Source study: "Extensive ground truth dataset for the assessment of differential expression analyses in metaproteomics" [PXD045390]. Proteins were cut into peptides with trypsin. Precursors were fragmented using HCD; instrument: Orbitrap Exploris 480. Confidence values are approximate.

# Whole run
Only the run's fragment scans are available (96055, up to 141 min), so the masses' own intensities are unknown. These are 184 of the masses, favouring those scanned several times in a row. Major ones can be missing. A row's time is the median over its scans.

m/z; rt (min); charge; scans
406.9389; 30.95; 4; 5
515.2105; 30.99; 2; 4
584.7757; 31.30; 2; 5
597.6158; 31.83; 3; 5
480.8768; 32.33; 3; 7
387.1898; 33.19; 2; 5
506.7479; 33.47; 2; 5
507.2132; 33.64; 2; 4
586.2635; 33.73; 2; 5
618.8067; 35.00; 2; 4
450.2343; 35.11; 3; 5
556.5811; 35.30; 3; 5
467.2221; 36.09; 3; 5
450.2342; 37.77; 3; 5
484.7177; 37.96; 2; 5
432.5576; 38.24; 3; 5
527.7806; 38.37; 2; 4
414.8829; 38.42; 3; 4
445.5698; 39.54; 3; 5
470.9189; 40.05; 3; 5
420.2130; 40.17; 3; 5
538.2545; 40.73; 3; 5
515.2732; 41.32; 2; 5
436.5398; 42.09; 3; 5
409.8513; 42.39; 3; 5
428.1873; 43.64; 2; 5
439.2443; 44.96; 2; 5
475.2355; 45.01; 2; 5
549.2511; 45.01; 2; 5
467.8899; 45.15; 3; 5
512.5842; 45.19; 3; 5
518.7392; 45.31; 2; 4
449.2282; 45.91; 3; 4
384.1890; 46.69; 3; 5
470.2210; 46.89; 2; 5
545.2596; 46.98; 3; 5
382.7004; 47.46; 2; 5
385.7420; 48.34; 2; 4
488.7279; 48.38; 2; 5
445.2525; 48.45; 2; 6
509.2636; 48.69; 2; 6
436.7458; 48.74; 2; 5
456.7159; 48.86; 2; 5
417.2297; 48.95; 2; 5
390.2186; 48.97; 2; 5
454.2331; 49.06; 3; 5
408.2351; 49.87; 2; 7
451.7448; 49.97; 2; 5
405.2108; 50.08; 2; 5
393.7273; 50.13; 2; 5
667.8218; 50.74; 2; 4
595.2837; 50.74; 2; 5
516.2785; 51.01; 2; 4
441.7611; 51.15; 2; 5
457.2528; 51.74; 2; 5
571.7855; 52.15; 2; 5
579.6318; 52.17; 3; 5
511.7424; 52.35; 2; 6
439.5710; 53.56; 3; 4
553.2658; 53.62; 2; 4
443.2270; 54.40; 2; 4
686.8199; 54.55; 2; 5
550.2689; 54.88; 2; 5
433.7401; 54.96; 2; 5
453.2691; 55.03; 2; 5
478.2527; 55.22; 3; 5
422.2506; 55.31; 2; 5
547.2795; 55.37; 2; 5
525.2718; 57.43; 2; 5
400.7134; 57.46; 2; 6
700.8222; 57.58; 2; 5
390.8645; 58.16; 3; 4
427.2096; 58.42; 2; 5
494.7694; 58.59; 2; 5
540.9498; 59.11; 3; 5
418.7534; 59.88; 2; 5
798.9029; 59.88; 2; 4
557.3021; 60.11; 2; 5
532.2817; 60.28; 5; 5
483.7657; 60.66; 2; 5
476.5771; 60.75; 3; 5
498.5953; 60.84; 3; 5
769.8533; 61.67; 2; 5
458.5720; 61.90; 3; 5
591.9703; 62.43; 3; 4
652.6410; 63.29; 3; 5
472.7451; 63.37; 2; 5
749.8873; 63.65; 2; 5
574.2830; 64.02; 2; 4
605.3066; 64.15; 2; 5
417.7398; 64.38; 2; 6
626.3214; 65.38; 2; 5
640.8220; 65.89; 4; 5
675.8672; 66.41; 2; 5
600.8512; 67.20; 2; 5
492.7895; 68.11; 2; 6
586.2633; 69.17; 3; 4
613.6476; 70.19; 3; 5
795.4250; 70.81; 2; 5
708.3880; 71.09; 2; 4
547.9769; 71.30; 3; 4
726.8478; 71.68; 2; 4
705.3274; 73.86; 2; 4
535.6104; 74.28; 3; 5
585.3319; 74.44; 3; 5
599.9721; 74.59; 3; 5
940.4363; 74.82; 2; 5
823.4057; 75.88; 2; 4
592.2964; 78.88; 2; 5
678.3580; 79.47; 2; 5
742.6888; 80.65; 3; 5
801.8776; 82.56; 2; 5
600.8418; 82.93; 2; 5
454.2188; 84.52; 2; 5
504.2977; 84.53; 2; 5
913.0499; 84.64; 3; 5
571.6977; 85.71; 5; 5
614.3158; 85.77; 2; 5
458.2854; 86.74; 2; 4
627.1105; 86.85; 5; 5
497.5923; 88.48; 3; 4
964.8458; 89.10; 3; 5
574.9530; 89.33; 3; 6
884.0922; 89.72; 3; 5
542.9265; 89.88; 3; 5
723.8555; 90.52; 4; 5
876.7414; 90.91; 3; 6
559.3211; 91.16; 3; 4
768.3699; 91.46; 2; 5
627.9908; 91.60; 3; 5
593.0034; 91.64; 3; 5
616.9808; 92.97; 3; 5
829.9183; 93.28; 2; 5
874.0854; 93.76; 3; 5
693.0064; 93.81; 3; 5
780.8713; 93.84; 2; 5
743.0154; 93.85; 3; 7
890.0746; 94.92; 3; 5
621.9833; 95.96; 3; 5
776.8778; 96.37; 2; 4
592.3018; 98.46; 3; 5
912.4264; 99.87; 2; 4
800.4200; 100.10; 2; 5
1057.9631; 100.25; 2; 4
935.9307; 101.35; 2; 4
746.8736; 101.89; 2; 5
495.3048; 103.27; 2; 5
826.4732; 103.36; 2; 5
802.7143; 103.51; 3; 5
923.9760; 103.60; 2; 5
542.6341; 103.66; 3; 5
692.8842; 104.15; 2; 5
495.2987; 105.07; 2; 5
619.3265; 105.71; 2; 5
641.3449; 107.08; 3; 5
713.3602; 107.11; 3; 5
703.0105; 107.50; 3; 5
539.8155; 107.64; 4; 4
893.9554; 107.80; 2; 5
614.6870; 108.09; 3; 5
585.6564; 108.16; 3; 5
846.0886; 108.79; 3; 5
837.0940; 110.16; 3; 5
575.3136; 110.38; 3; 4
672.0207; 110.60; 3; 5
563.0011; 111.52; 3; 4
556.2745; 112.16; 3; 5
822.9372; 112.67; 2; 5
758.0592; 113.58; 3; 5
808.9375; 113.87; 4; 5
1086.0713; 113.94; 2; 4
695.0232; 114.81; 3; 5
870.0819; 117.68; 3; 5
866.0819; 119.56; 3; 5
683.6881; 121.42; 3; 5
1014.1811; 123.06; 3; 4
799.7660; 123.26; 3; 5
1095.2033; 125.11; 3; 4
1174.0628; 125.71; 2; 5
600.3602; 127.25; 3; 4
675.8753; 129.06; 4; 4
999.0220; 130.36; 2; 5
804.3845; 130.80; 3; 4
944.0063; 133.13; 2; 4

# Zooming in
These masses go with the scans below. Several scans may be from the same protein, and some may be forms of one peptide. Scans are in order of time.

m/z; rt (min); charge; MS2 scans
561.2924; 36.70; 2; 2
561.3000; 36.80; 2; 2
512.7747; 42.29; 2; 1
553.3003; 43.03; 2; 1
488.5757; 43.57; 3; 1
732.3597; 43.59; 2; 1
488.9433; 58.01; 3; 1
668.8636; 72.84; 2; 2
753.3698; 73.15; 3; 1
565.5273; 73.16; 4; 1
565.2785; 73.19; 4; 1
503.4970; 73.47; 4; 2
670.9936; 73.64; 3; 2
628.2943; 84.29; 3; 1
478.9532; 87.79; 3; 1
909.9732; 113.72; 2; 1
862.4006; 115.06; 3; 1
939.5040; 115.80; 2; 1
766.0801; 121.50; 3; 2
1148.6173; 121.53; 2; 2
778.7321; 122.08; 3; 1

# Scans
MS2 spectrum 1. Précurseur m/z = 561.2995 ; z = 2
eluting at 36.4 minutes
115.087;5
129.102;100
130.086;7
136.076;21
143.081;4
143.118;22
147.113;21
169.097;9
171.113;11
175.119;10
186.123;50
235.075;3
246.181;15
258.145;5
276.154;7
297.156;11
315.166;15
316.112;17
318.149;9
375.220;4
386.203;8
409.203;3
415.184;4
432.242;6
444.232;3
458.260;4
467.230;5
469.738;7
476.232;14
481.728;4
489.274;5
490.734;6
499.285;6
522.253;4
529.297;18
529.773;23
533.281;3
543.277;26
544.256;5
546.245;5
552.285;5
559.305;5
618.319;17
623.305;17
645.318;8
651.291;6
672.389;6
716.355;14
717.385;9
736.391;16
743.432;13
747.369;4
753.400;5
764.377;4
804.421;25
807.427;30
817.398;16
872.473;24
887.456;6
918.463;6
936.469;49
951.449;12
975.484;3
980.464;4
Top hit: GKEALTM[Oxidation]VEK
Reliability: confident, 99%
Protein: Conserved hypothetical TPR repeat protein (RL0936, Q1MKS1, Rhizobium johnstonii)
Marked peaks: 147.113 y1 +K, 276.154 y2 +E, 375.220 y3 +V, 522.253 y4 +M[Oxidation], 623.305 y5 +T, 736.391 y6 +L, 807.427 y7 +A, 936.469 y8 +E, 186.123 b2 +GK, 315.166 b3 +E, 386.203 b4 +A, 499.285 b5 +L, 747.369 b7 +TM[Oxidation], 975.484 b9 +VE, 129.102 y1-H2O, 130.086 y1-NH3, 258.145 y2-H2O, 458.260 y4-CH4SO, 559.305 y5-CH4SO, 672.389 y6-CH4SO, 743.432 y7-CH4SO, 872.473 y8-CH4SO, 918.463 y8-H2O, 169.097 b2-NH3, 297.156 b3-H2O, 529.297 prec-CH4SO++, 552.285 prec-H2O++
Probable co-eluting peptide: AAYTAVM[Oxidation]SHR (2+), giving 143.081 b2, 175.119 y1, 546.245 y4, 716.355 y6, 817.398 y7, 980.464 y8

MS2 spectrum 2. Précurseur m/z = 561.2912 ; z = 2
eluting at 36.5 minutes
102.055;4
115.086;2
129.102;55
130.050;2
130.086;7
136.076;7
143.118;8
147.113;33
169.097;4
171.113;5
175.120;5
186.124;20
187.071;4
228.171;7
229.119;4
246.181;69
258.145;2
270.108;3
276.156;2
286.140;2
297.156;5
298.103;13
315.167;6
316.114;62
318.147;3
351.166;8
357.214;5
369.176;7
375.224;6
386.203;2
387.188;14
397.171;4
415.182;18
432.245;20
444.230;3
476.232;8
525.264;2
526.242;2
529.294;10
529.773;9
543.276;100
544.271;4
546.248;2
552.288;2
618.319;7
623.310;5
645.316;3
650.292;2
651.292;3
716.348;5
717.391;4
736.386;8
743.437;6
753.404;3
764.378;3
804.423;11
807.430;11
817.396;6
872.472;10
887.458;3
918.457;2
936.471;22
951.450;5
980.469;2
Same precursor as scan 1 and at about the same time. The peaks in common include scan 1's b4, y1, y2, y3, y5, y6, y7 and y8.
Top hit: GKEALTM[Oxidation]VEK
Reliability: fairly confident, 90%
Protein: Conserved hypothetical TPR repeat protein (RL0936, Q1MKS1, Rhizobium johnstonii)
Marked peaks: 147.113 y1 +K, 276.156 y2 +E, 375.224 y3 +V, 623.310 y5 +TM[Oxidation], 736.386 y6 +L, 807.430 y7 +A, 936.471 y8 +E, 186.124 b2 +GK, 315.167 b3 +E, 386.203 b4 +A, 129.102 y1-H2O, 130.086 y1-NH3, 258.145 y2-H2O, 357.214 y3-H2O, 872.472 y8-CH4SO, 918.457 y8-H2O, 169.097 b2-NH3, 297.156 b3-H2O, 369.176 b4-NH3, 529.294 prec-CH4SO++, 552.288 prec-H2O++, 102.055 imm E
Probable co-eluting peptide: AAYTAVM[Oxidation]SHR (2+), giving 175.120 y1, 546.248 y4, 645.316 y5, 716.348 y6, 817.396 y7

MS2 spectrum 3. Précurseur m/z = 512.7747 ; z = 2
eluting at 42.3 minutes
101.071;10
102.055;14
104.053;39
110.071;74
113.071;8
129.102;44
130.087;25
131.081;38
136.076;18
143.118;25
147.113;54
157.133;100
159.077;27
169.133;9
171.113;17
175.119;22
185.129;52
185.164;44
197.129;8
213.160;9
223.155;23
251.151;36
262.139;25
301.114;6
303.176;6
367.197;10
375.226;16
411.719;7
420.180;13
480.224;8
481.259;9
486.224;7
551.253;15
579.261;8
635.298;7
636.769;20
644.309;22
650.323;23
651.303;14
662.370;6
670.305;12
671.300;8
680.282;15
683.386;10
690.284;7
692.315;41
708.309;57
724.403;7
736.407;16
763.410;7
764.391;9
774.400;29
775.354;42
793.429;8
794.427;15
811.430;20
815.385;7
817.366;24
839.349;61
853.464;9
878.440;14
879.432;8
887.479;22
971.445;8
Top hit: HLNDAVLDK
Reliability: confident, 99%
Protein: Conserved hypothetical TPR repeat protein (RL0936, Q1MKS1, Rhizobium johnstonii)
Marked peaks: 147.113 y1 +K, 262.139 y2 +D, 375.226 y3 +L, 774.400 y7, 887.479 y8 +L, 251.151 b2 +HL, 480.224 b4 +ND, 551.253 b5 +A, 650.323 b6 +V, 763.410 b7 +L, 878.440 b8 +D, 129.102 y1-H2O, 130.087 y1-NH3, 223.155 a2, 301.114 internal-NDA, 110.071 imm H

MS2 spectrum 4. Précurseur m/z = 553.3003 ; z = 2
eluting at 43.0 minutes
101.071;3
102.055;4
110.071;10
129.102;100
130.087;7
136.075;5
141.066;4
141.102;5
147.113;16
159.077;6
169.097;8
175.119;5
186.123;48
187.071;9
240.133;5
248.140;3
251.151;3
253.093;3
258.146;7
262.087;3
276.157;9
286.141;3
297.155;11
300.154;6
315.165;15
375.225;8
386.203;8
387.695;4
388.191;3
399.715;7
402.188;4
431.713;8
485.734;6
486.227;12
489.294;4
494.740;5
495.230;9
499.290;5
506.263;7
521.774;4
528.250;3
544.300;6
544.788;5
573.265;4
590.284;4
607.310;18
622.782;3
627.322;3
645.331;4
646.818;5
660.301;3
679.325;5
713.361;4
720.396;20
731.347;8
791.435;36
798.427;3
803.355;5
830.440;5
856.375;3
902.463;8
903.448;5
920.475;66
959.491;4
Compared with scan 2, this peptide measures about 15.98 Da lighter. Shared peaks include that scan's b2, b3, b4, y1, y2 and y3. Moved by the same mass: that scan's y6 to 720.396, y7 to 791.435, y8 to 920.475.
Top hit: GKEALTMVEK
Reliability: confident, 99%
Protein: Conserved hypothetical TPR repeat protein (RL0936, Q1MKS1, Rhizobium johnstonii)
Marked peaks: 147.113 y1 +K, 276.157 y2 +E, 375.225 y3 +V, 506.263 y4 +M, 607.310 y5 +T, 720.396 y6 +L, 791.435 y7 +A, 920.475 y8 +E, 186.123 b2 +GK, 315.165 b3 +E, 386.203 b4 +A, 499.290 b5 +L, 830.440 b8 +TMV, 959.491 b9 +E, 129.102 y1-H2O, 130.087 y1-NH3, 258.146 y2-H2O, 590.284 y5-NH3, 902.463 y8-H2O, 903.448 y8-NH3, 169.097 b2-NH3, 297.155 b3-H2O, 713.361 b7-H2O, 544.300 prec-H2O++, 544.788 prec-NH3++, 102.055 imm E

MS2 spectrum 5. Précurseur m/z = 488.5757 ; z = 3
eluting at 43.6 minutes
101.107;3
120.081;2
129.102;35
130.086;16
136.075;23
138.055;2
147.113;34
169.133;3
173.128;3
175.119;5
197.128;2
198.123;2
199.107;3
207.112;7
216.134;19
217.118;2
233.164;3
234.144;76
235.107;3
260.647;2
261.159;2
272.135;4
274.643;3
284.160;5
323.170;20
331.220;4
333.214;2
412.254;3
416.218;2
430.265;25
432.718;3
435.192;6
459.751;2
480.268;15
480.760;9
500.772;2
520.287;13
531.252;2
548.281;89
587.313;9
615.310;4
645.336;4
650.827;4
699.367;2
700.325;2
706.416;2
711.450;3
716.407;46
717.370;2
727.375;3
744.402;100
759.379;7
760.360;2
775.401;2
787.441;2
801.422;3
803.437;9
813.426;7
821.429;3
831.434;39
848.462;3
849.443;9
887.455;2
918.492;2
Top hit: YANDLKGDPSVER
Reliability: fairly confident, 90%
Protein: Conserved hypothetical TPR repeat protein (RL0936, Q1MKS1, Rhizobium johnstonii)
Marked peaks: 175.119 y1 +R, 587.313 y5, 887.455 y8 +KGD, 500.772 y9++ +L, 615.310 y11++ +ND, 650.827 y12++ +A, 235.107 b2 +YA, 531.252 b10++, 207.112 a2, 101.107 imm K, 136.075 imm Y
Probable co-eluting peptide: RDYIPVSK (2+), giving 147.113 y1, 234.144 y2, 272.135 b2, 333.214 y3, 430.265 y4, 548.281 b4, 645.336 b5, 706.416 y6, 744.402 b6, 831.434 b7

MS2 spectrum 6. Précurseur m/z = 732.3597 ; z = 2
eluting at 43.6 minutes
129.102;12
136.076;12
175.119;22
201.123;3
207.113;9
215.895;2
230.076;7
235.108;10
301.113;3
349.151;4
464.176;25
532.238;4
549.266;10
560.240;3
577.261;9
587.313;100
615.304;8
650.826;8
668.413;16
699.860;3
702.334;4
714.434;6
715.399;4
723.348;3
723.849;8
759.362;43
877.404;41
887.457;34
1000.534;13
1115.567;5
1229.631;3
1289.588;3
The same neutral mass as scan 5, at another charge and at about the same time. Shared peaks include scan 5's b2, y1, y5, y8, y11++ and y12++.
Top hit: YANDLKGDPSVER
Reliability: confident, 99%
Protein: Conserved hypothetical TPR repeat protein (RL0936, Q1MKS1, Rhizobium johnstonii)
Marked peaks: 175.119 y1 +R, 587.313 y5, 702.334 y6 +D, 759.362 y7 +G, 887.457 y8 +K, 1000.534 y9 +L, 1115.567 y10 +D, 615.304 y11++ +N, 650.826 y12++ +A, 235.108 b2 +YA, 349.151 b3 +N, 464.176 b4 +D, 577.261 b5 +L, 877.404 b8 +KGD, 1289.588 b12, 560.240 b5-NH3, 207.113 a2, 549.266 a5, 723.348 prec-H2O++, 723.849 prec-NH3++, 230.076 internal-ND, 301.113 internal-AND, 136.076 imm Y

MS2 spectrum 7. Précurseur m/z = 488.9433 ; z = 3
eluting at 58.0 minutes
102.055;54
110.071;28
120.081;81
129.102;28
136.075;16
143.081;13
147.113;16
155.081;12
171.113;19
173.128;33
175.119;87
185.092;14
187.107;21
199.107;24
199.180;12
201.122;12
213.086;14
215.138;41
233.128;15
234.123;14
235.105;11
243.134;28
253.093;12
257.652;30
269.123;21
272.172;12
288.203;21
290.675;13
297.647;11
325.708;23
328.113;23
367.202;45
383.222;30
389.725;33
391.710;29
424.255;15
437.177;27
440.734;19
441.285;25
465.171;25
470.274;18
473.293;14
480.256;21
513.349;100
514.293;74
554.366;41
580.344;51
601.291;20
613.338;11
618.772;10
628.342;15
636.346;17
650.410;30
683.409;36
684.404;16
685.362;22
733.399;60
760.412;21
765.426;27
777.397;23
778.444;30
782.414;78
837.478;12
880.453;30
Top hit: KALQIEPGNPEIR
Reliability: confident, 99%
Protein: Conserved hypothetical TPR repeat protein (RL0936, Q1MKS1, Rhizobium johnstonii)
Marked peaks: 175.119 y1 +R, 288.203 y2 +I, 514.293 y4 +PE, 257.652 y4++, 628.342 y5 +N, 685.362 y6 +G, 782.414 y7 +P, 391.710 y7++, 441.285 b4, 554.366 b5 +I, 683.409 b6 +E, 837.478 b8 +PG, 424.255 b4-NH3, 269.123 internal-PGN, 102.055 imm E

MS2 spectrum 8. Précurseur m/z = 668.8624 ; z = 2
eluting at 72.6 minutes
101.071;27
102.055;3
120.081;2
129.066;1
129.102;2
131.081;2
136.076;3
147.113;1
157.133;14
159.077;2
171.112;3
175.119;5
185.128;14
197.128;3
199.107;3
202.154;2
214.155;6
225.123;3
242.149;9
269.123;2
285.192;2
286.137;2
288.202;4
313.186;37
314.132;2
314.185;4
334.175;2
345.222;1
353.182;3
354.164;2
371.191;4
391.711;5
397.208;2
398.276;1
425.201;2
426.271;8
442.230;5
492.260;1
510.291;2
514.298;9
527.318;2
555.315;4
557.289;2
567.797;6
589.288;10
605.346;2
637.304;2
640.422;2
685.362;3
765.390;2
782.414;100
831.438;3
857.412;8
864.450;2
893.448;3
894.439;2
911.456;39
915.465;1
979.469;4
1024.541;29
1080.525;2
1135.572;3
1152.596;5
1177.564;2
Compared with scan 7, the neutral mass is about 128.10 Da lighter. Shared peaks include scan 7's y1, y2, y4, y6, y7 and y7++. Moved by the same mass: scan 7's b4 to 313.186 (b3 here), b5 to 426.271 (b4 here), b6 to 555.315 (b5 here).
Top hit: ALQIEPGNPEIR
Reliability: confident, 99%
Protein: Conserved hypothetical TPR repeat protein (RL0936, Q1MKS1, Rhizobium johnstonii)
Marked peaks: 175.119 y1 +R, 288.202 y2 +I, 514.298 y4 +PE, 685.362 y6 +GN, 782.414 y7 +P, 391.711 y7++, 911.456 y8 +E, 1024.541 y9 +I, 1152.596 y10 +Q, 185.128 b2 +AL, 313.186 b3 +Q, 426.271 b4 +I, 555.315 b5 +E, 334.175 y6-H2O++, 765.390 y7-NH3, 893.448 y8-H2O, 1135.572 y10-NH3, 567.797 y10-H2O++, 157.133 a2, 285.192 a3, 398.276 a4, 527.318 a5, 214.155 internal-LQ-CO, 242.149 internal-LQ, 269.123 internal-PGN, 353.182 internal-QIE-H2O, 371.191 internal-QIE, 397.208 internal-IEPG, 101.071 imm Q, 102.055 imm E
Probable co-eluting peptide: GTPTDC[Carbamidomethyl]VIM[Oxidation]GIR (2+), giving 159.077 b2, 345.222 y3, 492.260 y4, 605.346 y5, 979.469 y8, 1177.564 y10

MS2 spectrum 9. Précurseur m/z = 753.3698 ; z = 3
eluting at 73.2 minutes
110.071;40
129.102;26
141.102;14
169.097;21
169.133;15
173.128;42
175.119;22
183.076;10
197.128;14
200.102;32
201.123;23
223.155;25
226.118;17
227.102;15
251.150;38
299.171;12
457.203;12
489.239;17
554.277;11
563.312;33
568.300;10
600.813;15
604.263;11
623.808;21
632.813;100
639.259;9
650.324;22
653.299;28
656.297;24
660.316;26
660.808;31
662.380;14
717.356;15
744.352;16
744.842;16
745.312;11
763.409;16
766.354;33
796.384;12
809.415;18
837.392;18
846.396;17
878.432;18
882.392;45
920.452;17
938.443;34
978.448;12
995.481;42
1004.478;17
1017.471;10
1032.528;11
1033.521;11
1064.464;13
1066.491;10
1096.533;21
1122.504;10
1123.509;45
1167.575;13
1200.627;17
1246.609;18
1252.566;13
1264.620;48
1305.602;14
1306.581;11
Against scan 3, the neutral mass is about 1233.55 Da heavier. Shared peaks include that scan's b2, b6, b7 and b8.
Top hit: HLNDAVLDKEGGATAPDTFMR
Reliability: confident, 99%
Protein: Conserved hypothetical TPR repeat protein (RL0936, Q1MKS1, Rhizobium johnstonii)
Marked peaks: 175.119 y1 +R, 554.277 y4 +TFM, 766.354 y6 +PD, 837.392 y7 +A, 938.443 y8 +T, 1066.491 y10 +GA, 1123.509 y11 +G, 1252.566 y12 +E, 1004.478 y19++, 251.150 b2 +HL, 650.324 b6, 763.409 b7 +L, 878.432 b8 +D, 568.300 b10++ +KE, 796.384 y15-NH3++, 995.481 y19-H2O++, 223.155 a2, 110.071 imm H

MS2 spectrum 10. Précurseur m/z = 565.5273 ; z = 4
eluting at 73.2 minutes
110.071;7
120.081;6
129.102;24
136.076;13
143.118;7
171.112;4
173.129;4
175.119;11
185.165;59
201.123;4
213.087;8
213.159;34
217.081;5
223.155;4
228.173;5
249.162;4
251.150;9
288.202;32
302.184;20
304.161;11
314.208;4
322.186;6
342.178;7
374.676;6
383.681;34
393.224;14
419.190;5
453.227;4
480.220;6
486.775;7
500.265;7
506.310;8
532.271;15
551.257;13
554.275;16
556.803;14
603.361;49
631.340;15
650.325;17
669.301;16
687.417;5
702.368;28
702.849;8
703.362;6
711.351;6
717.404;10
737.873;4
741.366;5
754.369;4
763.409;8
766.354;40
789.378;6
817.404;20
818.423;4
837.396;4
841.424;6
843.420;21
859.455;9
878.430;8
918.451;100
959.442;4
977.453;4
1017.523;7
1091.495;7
Top hit: HLNDAVLDKEGGATAPDTFMR via the M+1 peak
Reliability: confident, 99%
Protein: Conserved hypothetical TPR repeat protein (RL0936, Q1MKS1, Rhizobium johnstonii)
Marked peaks: 175.119 y1 +R, 453.227 y3 +FM, 554.275 y4 +T, 669.301 y5 +D, 766.354 y6 +P, 383.681 y6++, 837.396 y7 +A, 251.150 b2 +HL, 480.220 b4 +ND, 551.257 b5 +A, 650.325 b6 +V, 763.409 b7 +L, 878.430 b8 +D, 711.351 b14++, 374.676 y6-H2O++, 737.873 b15-H2O++, 223.155 a2, 110.071 imm H, 120.081 imm F

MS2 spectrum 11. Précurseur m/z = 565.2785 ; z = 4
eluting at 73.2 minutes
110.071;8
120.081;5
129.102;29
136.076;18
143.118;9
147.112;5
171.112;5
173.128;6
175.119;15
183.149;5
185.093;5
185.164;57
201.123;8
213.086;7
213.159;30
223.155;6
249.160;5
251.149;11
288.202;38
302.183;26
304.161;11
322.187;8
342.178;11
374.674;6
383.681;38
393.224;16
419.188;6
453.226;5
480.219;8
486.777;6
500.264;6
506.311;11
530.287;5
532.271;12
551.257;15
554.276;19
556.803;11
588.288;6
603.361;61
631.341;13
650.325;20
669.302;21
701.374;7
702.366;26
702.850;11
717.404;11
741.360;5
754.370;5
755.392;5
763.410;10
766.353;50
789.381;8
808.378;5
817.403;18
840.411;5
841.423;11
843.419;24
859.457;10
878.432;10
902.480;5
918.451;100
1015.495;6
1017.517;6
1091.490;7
Same neutral mass as scan 9, in a different charge state and at about the same time. Recurring here: that scan's b2, b6, b7, b8, y1, y4 and y6.
Top hit: HLNDAVLDKEGGATAPDTFMR
Reliability: confident, 99%
Protein: Conserved hypothetical TPR repeat protein (RL0936, Q1MKS1, Rhizobium johnstonii)
Marked peaks: 175.119 y1 +R, 453.226 y3 +FM, 554.276 y4 +T, 669.302 y5 +D, 766.353 y6 +P, 383.681 y6++, 251.149 b2 +HL, 480.219 b4 +ND, 551.257 b5 +A, 650.325 b6 +V, 763.410 b7 +L, 878.432 b8 +D, 374.674 y6-H2O++, 588.288 b11-NH3++, 223.155 a2, 110.071 imm H, 120.081 imm F
Probable co-eluting peptide: VKYEGPDSTNPLAFR (3+), giving 322.187 y2, 393.224 y3, 506.311 y4, 603.361 y5, 717.404 y6, 789.381 b7

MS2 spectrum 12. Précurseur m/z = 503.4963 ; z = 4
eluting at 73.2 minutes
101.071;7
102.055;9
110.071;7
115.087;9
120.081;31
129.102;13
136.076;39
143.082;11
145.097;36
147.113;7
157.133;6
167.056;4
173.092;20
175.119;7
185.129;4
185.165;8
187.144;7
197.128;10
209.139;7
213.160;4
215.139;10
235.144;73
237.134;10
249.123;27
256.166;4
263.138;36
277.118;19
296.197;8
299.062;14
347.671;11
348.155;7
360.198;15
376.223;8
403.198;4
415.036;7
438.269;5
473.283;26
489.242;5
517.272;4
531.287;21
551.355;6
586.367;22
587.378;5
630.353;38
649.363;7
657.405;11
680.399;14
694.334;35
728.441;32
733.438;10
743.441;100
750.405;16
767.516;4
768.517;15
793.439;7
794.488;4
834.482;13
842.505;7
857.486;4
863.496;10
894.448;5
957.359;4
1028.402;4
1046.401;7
Top hit: TADVDHDYETAIELYKK
Reliability: fairly confident, 90%
Protein: Conserved hypothetical TPR repeat protein (RL0936, Q1MKS1, Rhizobium johnstonii)
Marked peaks: 147.113 y1 +K, 438.269 y3 +YK, 551.355 y4 +L, 680.399 y5 +E, 173.092 b2 +TA, 1046.401 b9, 129.102 y1-H2O, 1028.402 b9-H2O, 145.097 a2, 102.055 imm E, 110.071 imm H, 136.076 imm Y
Probable co-eluting peptide: FEAAILNAR (2+), giving 175.119 y1, 277.118 b2, 348.155 b3, 360.198 y3, 473.283 y4, 586.367 y5, 657.405 y6, 728.441 y7, 857.486 y8

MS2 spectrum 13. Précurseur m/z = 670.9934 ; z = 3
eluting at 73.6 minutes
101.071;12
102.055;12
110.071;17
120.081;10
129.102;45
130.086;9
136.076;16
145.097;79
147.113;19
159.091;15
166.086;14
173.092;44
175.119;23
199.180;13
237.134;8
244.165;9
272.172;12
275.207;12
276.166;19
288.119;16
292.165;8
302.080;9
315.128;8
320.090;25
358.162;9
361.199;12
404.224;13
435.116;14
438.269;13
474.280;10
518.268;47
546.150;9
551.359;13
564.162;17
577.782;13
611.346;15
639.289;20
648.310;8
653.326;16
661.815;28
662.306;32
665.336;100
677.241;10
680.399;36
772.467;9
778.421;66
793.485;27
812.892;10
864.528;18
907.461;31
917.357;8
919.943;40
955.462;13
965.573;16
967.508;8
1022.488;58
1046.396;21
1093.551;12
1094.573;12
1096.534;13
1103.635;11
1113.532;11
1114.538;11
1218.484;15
The same neutral mass as scan 12, in a different charge state and at about the same time. Recurring here: scan 12's b2, b9, y1, y3, y4 and y5.
Top hit: TADVDHDYETAIELYKK
Reliability: confident, 99%
Protein: Conserved hypothetical TPR repeat protein (RL0936, Q1MKS1, Rhizobium johnstonii)
Marked peaks: 147.113 y1 +K, 275.207 y2 +K, 438.269 y3 +Y, 551.359 y4 +L, 680.399 y5 +E, 793.485 y6 +I, 864.528 y7 +A, 965.573 y8 +T, 812.892 y13++, 919.943 y15++ +DV, 955.462 y16++ +A, 173.092 b2 +TA, 288.119 b3 +D, 917.357 b8, 1046.396 b9 +E, 1218.484 b11 +TA, 129.102 y1-H2O, 130.086 y1-NH3, 474.280 y8-H2O++, 145.097 a2, 102.055 imm E, 110.071 imm H, 136.076 imm Y
Probable co-eluting peptide: DGM[Oxidation]DELFNQTR (2+), giving 175.119 y1, 276.166 y2, 320.090 b3, 404.224 y3, 435.116 b4, 518.268 y4, 564.162 b5, 665.336 y5, 677.241 b6, 778.421 y6, 907.461 y7, 1022.488 y8

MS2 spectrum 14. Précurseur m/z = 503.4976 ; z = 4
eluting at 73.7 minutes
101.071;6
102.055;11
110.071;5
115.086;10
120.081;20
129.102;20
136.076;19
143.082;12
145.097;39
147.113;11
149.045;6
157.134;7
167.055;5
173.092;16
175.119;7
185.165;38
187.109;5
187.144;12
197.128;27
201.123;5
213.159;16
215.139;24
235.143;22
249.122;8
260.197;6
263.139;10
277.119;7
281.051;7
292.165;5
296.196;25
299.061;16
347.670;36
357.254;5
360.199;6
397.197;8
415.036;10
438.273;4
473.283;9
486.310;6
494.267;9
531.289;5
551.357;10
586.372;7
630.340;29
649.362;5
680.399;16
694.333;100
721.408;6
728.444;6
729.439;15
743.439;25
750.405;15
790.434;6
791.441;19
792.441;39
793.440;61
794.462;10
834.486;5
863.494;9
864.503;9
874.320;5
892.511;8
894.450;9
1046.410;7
Same neutral mass as scan 13, at another charge and at about the same time. Shared peaks include that scan's b2, b9, y1, y3, y4 and y5.
Top hit: TADVDHDYETAIELYKK
Reliability: fairly confident, 90%
Protein: Conserved hypothetical TPR repeat protein (RL0936, Q1MKS1, Rhizobium johnstonii)
Marked peaks: 147.113 y1 +K, 438.273 y3 +YK, 551.357 y4 +L, 680.399 y5 +E, 173.092 b2 +TA, 1046.410 b9, 129.102 y1-H2O, 145.097 a2, 102.055 imm E, 110.071 imm H, 136.076 imm Y

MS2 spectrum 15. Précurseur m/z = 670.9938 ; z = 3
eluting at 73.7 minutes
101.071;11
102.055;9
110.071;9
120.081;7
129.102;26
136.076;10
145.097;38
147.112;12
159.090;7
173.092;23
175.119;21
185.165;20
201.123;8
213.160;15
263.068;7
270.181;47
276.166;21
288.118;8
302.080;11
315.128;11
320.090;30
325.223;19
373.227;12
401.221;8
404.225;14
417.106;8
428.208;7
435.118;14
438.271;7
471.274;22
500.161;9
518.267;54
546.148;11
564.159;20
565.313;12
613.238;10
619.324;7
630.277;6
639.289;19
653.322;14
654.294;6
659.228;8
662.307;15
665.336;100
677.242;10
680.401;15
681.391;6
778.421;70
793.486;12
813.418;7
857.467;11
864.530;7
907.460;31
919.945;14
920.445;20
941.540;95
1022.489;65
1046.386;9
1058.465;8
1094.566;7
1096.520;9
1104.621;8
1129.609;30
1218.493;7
The same precursor as scan 13 and at about the same time. The peaks in common include scan 13's b9, b11, y1, y3, y5, y6, y7 and y15++.
Top hit: TADVDHDYETAIELYKK
Reliability: fairly confident, 90%
Protein: Conserved hypothetical TPR repeat protein (RL0936, Q1MKS1, Rhizobium johnstonii)
Marked peaks: 147.112 y1 +K, 438.271 y3 +YK, 680.401 y5 +EL, 793.486 y6 +I, 864.530 y7 +A, 919.945 y15++, 173.092 b2 +TA, 288.118 b3 +D, 1046.386 b9, 1218.493 b11 +TA, 129.102 y1-H2O, 145.097 a2, 102.055 imm E, 110.071 imm H, 136.076 imm Y, 920.445 y15++ isotope
Probable co-eluting peptide: DGM[Oxidation]DELFNQTR (2+), giving 175.119 y1, 276.166 y2, 320.090 b3, 404.225 y3, 435.118 b4, 518.267 y4, 564.159 b5, 665.336 y5, 677.242 b6, 778.421 y6, 907.460 y7, 1022.489 y8

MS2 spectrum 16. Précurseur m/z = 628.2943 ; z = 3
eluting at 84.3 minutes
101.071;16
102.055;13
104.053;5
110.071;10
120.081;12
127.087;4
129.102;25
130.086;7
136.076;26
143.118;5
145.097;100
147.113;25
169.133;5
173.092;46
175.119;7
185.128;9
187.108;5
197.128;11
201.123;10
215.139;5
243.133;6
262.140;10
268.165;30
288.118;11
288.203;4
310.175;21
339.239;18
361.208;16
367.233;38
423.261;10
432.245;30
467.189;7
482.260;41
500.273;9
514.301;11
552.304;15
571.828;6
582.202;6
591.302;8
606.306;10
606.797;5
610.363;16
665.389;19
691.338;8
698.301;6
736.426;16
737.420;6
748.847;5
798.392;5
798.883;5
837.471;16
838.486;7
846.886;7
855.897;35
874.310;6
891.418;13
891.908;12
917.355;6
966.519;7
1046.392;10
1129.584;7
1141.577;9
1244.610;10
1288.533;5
Compared with scan 12, the neutral mass is about 128.10 Da lighter. Recurring here: scan 12's b2, b9 and y1. Shifted by that mass: that scan's y3 to 310.175 (y2 here), y4 to 423.261 (y3 here), y5 to 552.304 (y4 here).
Top hit: TADVDHDYETAIELYK
Reliability: confident, 99%
Protein: Conserved hypothetical TPR repeat protein (RL0936, Q1MKS1, Rhizobium johnstonii)
Marked peaks: 147.113 y1 +K, 310.175 y2 +Y, 423.261 y3 +L, 552.304 y4 +E, 665.389 y5 +I, 736.426 y6 +A, 837.471 y7 +T, 966.519 y8 +E, 1129.584 y9 +Y, 1244.610 y10 +D, 691.338 y11++ +H, 748.847 y12++ +D, 798.392 y13++ +V, 855.897 y14++ +D, 891.418 y15++ +A, 173.092 b2 +TA, 288.118 b3 +D, 917.355 b8, 1046.392 b9 +E, 129.102 y1-H2O, 130.086 y1-NH3, 846.886 y14-H2O++, 145.097 a2, 185.128 internal-AI, 215.139 internal-IE-CO, 243.133 internal-IE, 467.189 internal-DVDH, 102.055 imm E, 110.071 imm H, 136.076 imm Y

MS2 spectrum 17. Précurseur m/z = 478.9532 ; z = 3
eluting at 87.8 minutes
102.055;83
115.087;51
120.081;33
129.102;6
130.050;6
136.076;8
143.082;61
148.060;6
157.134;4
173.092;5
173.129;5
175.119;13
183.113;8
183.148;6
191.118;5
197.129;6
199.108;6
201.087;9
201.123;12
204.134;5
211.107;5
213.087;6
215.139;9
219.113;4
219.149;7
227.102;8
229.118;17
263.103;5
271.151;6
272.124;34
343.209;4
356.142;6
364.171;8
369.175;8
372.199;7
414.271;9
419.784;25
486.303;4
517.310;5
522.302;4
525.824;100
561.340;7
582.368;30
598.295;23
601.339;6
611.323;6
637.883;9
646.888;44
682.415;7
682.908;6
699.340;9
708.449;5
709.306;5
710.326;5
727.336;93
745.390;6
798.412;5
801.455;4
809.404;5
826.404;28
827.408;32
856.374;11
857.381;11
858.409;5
Top hit: AAELPDILIRPAR
Reliability: confident, 99%
Protein: Acetyltransferase (RL2084, Q1MHI7, Rhizobium johnstonii)
Marked peaks: 175.119 y1 +R, 343.209 y3 +PA, 419.784 y7++, 525.824 y9++ +PD, 582.368 y10++ +L, 646.888 y11++ +E, 143.082 b2 +AA, 272.124 b3 +E, 708.449 y6-NH3, 517.310 y9-NH3++, 637.883 y11-H2O++, 115.087 a2, 102.055 imm E

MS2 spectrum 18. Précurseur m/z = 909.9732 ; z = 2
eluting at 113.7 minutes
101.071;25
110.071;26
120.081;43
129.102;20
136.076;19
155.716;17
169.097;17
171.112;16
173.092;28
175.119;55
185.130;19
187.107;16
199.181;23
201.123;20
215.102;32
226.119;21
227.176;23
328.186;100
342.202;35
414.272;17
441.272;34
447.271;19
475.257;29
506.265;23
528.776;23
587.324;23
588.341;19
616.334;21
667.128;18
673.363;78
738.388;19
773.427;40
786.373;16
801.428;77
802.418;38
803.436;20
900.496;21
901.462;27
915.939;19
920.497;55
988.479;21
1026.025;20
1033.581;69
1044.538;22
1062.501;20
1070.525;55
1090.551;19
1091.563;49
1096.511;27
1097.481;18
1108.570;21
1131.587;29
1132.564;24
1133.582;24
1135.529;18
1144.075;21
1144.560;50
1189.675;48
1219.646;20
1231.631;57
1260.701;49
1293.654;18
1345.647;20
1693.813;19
Top hit: TAEEGAAGVLFSVGGALNR
Reliability: fairly confident, 90%
Protein: Conserved hypothetical TPR repeat protein (RL0936, Q1MKS1, Rhizobium johnstonii)
Marked peaks: 175.119 y1 +R, 587.324 y6, 773.427 y8 +SV, 920.497 y9 +F, 1033.581 y10 +L, 1189.675 y12 +GV, 1260.701 y13 +A, 173.092 b2 +TA, 786.373 b9, 901.462 prec-NH3++, 120.081 imm F

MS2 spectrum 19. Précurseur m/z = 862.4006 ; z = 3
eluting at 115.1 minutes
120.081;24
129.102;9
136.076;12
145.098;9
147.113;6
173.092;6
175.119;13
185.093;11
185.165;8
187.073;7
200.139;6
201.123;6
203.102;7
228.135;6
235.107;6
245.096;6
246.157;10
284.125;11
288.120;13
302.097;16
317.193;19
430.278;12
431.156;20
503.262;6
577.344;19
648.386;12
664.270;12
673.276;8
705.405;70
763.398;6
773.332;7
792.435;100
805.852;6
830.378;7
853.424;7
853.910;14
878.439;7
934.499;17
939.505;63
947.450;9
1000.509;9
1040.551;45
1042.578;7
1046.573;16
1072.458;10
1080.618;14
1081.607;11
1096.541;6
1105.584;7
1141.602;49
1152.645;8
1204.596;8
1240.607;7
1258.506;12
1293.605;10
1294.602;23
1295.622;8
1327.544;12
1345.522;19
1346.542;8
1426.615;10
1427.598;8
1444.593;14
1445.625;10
Top hit: ADDAGTAAHFDADSVTTFSGAFLAAR
Reliability: confident, 99%
Protein: Conserved hypothetical TPR repeat protein (RL0936, Q1MKS1, Rhizobium johnstonii)
Marked peaks: 175.119 y1 +R, 246.157 y2 +A, 317.193 y3 +A, 430.278 y4 +L, 577.344 y5 +F, 648.386 y6 +A, 705.405 y7 +G, 792.435 y8 +S, 939.505 y9 +F, 1040.551 y10 +T, 1141.602 y11 +T, 187.073 b2 +AD, 302.097 b3 +D, 673.276 b8, 1258.506 b13, 1345.522 b14 +S, 1444.593 b15 +V, 773.332 b16++ +T, 1327.544 b14-H2O, 664.270 b14-H2O++, 145.098 internal-TA-CO, 173.092 internal-TA, 185.093 internal-TT-H2O, 201.123 internal-VT, 203.102 internal-TT, 235.107 internal-FS, 120.081 imm F

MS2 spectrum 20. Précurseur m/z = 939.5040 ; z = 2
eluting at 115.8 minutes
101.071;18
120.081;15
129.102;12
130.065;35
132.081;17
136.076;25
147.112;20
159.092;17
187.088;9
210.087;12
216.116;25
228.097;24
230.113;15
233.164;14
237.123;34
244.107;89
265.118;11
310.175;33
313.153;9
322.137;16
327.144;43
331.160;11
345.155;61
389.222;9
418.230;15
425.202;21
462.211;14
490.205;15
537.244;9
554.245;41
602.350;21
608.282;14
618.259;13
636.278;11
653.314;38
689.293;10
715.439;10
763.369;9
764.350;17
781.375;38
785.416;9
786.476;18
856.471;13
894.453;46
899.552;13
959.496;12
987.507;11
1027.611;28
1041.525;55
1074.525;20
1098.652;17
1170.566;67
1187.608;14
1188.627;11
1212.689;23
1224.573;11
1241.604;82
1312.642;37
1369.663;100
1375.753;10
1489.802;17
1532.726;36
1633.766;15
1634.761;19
Top hit: IFQNYNAGAIAIAIGDVK
Reliability: fairly confident, 90%
Protein: Conserved hypothetical TPR repeat protein (RL0936, Q1MKS1, Rhizobium johnstonii)
Marked peaks: 147.112 y1 +K, 418.230 y4 +GDV, 602.350 y6 +AI, 715.439 y7 +I, 786.476 y8 +A, 899.552 y9 +I, 1027.611 y11 +GA, 1098.652 y12 +A, 1212.689 y13 +N, 1375.753 y14 +Y, 1489.802 y15 +N, 389.222 b3 +IFQ, 129.102 y1-H2O, 1074.525 b10-H2O, 233.164 a2, 101.071 imm Q, 120.081 imm F, 136.076 imm Y
Probable co-eluting peptide: GWTYGAAEFLQVEDYK (2+), giving 244.107 b2, 310.175 y2, 345.155 b3, 425.202 y3, 554.245 y4, 636.278 b6, 653.314 y5, 781.375 y6, 894.453 y7, 1041.525 y8, 1170.566 y9, 1224.573 b11, 1241.604 y10, 1312.642 y11, 1369.663 y12, 1532.726 y13, 1633.766 y14

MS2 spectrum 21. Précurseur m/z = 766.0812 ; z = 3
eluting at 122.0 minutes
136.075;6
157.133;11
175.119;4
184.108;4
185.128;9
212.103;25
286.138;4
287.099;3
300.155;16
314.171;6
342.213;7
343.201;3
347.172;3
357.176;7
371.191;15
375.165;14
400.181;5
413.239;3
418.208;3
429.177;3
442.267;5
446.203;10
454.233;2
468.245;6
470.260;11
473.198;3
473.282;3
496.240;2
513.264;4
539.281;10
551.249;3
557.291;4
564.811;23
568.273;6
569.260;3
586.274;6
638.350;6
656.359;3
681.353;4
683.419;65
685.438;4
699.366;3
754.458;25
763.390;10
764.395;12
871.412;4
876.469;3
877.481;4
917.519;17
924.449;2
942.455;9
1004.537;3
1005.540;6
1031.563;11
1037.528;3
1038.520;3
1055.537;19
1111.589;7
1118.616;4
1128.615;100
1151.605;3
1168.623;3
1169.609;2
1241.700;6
Top hit: ALDAVSVGDNLLPNYAPLNALR
Reliability: confident, 99%
Protein: Conserved hypothetical TPR repeat protein (RL0936, Q1MKS1, Rhizobium johnstonii)
Marked peaks: 175.119 y1 +R, 473.282 y4 +NAL, 683.419 y6 +PL, 342.213 y6++, 754.458 y7 +A, 917.519 y8 +Y, 1031.563 y9 +N, 1128.615 y10 +P, 564.811 y10++, 1241.700 y11 +L, 185.128 b2 +AL, 300.155 b3 +D, 371.191 b4 +A, 470.260 b5 +V, 557.291 b6 +S, 656.359 b7 +V, 942.455 b10 +GDN, 1055.537 b11 +L, 1168.623 b12 +L, 1111.589 y10-NH3, 539.281 b6-H2O, 638.350 b7-H2O, 924.449 b10-H2O, 1037.528 b11-H2O, 157.133 a2, 442.267 a5, 184.108 internal-PN-CO, 212.103 internal-PN, 286.138 internal-DAV, 287.099 internal-GDN, 375.165 internal-PNY, 400.181 internal-GDNL, 446.203 internal-PNYA, 136.075 imm Y

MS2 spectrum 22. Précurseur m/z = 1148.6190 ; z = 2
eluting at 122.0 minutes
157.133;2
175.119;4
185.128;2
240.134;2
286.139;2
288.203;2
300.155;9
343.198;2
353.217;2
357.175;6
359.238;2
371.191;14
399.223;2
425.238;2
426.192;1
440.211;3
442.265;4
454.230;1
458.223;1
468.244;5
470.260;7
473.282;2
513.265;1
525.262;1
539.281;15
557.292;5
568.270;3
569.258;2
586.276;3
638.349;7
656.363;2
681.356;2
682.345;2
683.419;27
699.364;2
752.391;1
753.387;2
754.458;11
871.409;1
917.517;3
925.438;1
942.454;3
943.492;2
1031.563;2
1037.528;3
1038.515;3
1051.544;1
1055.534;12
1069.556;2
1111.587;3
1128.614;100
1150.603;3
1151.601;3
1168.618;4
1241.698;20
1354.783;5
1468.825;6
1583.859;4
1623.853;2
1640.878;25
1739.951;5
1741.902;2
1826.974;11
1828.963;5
Same neutral mass as scan 21, at another charge and at about the same time. Recurring here: scan 21's y1, y4, y6, y7, y8, y9, y10 and y11.
Top hit: ALDAVSVGDNLLPNYAPLNALR
Reliability: confident, 99%
Protein: Conserved hypothetical TPR repeat protein (RL0936, Q1MKS1, Rhizobium johnstonii)
Marked peaks: 175.119 y1 +R, 288.203 y2 +L, 359.238 y3 +A, 473.282 y4 +N, 683.419 y6 +PL, 754.458 y7 +A, 917.517 y8 +Y, 1031.563 y9 +N, 1128.614 y10 +P, 1241.698 y11 +L, 1354.783 y12 +L, 1468.825 y13 +N, 1583.859 y14 +D, 1640.878 y15 +G, 1739.951 y16 +V, 1826.974 y17 +S, 185.128 b2 +AL, 300.155 b3 +D, 371.191 b4 +A, 470.260 b5 +V, 557.292 b6 +S, 656.363 b7 +V, 942.454 b10 +GDN, 1055.534 b11 +L, 1168.618 b12 +L, 1111.587 y10-NH3, 1623.853 y15-NH3, 539.281 b6-H2O, 638.349 b7-H2O, 1037.528 b11-H2O, 1038.515 b11-NH3, 1150.603 b12-H2O, 1151.601 b12-NH3, 157.133 a2, 343.198 a4, 442.265 a5, 286.139 internal-DAV, 399.223 internal-LDAV

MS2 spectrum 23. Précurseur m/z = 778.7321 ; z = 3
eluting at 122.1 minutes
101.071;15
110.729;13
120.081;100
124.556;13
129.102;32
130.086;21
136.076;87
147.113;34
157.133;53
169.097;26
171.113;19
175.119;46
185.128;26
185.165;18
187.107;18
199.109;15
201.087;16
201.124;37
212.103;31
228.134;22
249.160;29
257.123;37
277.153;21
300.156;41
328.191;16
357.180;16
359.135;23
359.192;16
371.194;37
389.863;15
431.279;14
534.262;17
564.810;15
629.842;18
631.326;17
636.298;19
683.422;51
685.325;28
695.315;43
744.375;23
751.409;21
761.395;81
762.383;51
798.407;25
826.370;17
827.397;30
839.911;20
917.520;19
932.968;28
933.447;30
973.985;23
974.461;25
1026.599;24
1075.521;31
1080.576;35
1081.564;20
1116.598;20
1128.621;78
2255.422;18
Top hit: ALDAVSVGDNLLPNYAPLNALR with a calcium ion in place of two protons (+37.947 Da); the site is not settled
Reliability: tentative, 40%
Protein: Conserved hypothetical TPR repeat protein (RL0936, Q1MKS1, Rhizobium johnstonii), if the peptide is right
Marked peaks: 175.119 y1 +R, 683.422 y6, 917.520 y8 +YA, 1128.621 y10 +PN, 564.810 y10++, 839.911 y15++, 932.968 y17++ +SV, 1075.521 y20++ +DAV, 185.128 b2 +AL, 300.156 b3 +D, 371.194 b4 +A, 973.985 y18-NH3++, 157.133 a2, 136.076 imm Y

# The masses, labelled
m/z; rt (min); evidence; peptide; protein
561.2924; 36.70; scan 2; GKEALTM[Oxidation]VEK; Conserved hypothetical TPR repeat protein (Q1MKS1)
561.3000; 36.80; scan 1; GKEALTM[Oxidation]VEK; Conserved hypothetical TPR repeat protein (Q1MKS1)
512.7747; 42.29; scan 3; HLNDAVLDK; Conserved hypothetical TPR repeat protein (Q1MKS1)
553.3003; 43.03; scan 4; GKEALTMVEK; Conserved hypothetical TPR repeat protein (Q1MKS1)
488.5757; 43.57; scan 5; YANDLKGDPSVER; Conserved hypothetical TPR repeat protein (Q1MKS1)
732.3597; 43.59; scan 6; YANDLKGDPSVER; Conserved hypothetical TPR repeat protein (Q1MKS1)
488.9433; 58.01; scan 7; KALQIEPGNPEIR; Conserved hypothetical TPR repeat protein (Q1MKS1)
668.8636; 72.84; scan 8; ALQIEPGNPEIR; Conserved hypothetical TPR repeat protein (Q1MKS1)
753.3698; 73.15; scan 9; HLNDAVLDKEGGATAPDTFMR; Conserved hypothetical TPR repeat protein (Q1MKS1)
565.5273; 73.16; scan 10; HLNDAVLDKEGGATAPDTFMR via the M+1 peak; Conserved hypothetical TPR repeat protein (Q1MKS1)
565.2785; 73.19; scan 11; HLNDAVLDKEGGATAPDTFMR; Conserved hypothetical TPR repeat protein (Q1MKS1)
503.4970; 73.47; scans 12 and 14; TADVDHDYETAIELYKK; Conserved hypothetical TPR repeat protein (Q1MKS1)
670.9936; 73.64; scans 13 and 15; TADVDHDYETAIELYKK; Conserved hypothetical TPR repeat protein (Q1MKS1)
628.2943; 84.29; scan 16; TADVDHDYETAIELYK; Conserved hypothetical TPR repeat protein (Q1MKS1)
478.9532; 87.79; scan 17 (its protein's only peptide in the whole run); AAELPDILIRPAR; Acetyltransferase (Q1MHI7) (rests on one peptide)
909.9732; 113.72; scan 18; TAEEGAAGVLFSVGGALNR; Conserved hypothetical TPR repeat protein (Q1MKS1)
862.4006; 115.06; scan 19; ADDAGTAAHFDADSVTTFSGAFLAAR; Conserved hypothetical TPR repeat protein (Q1MKS1)
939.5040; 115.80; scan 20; IFQNYNAGAIAIAIGDVK; Conserved hypothetical TPR repeat protein (Q1MKS1)
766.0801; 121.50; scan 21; ALDAVSVGDNLLPNYAPLNALR; Conserved hypothetical TPR repeat protein (Q1MKS1)
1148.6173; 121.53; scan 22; ALDAVSVGDNLLPNYAPLNALR; Conserved hypothetical TPR repeat protein (Q1MKS1)
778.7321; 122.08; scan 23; ALDAVSVGDNLLPNYAPLNALR with a calcium ion in place of two protons (+37.947 Da) (unlocalised) (only a guess); Conserved hypothetical TPR repeat protein (Q1MKS1), if the peptide is right

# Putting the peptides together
- Scans 1, 2, 3, 4, 5, 6, 7, 8, 9, 10, 11, 12, 13, 14, 15, 16, 18, 19, 20, 21 and 22: 12 peptides of Conserved hypothetical TPR repeat protein (RL0936, Q1MKS1, Rhizobium johnstonii). These scans cover residues 35-89, 108-120, 170-179, 188-205, 210-230, 248-269 and 284-302 of its 610 residues. Scan 23 may belong here too.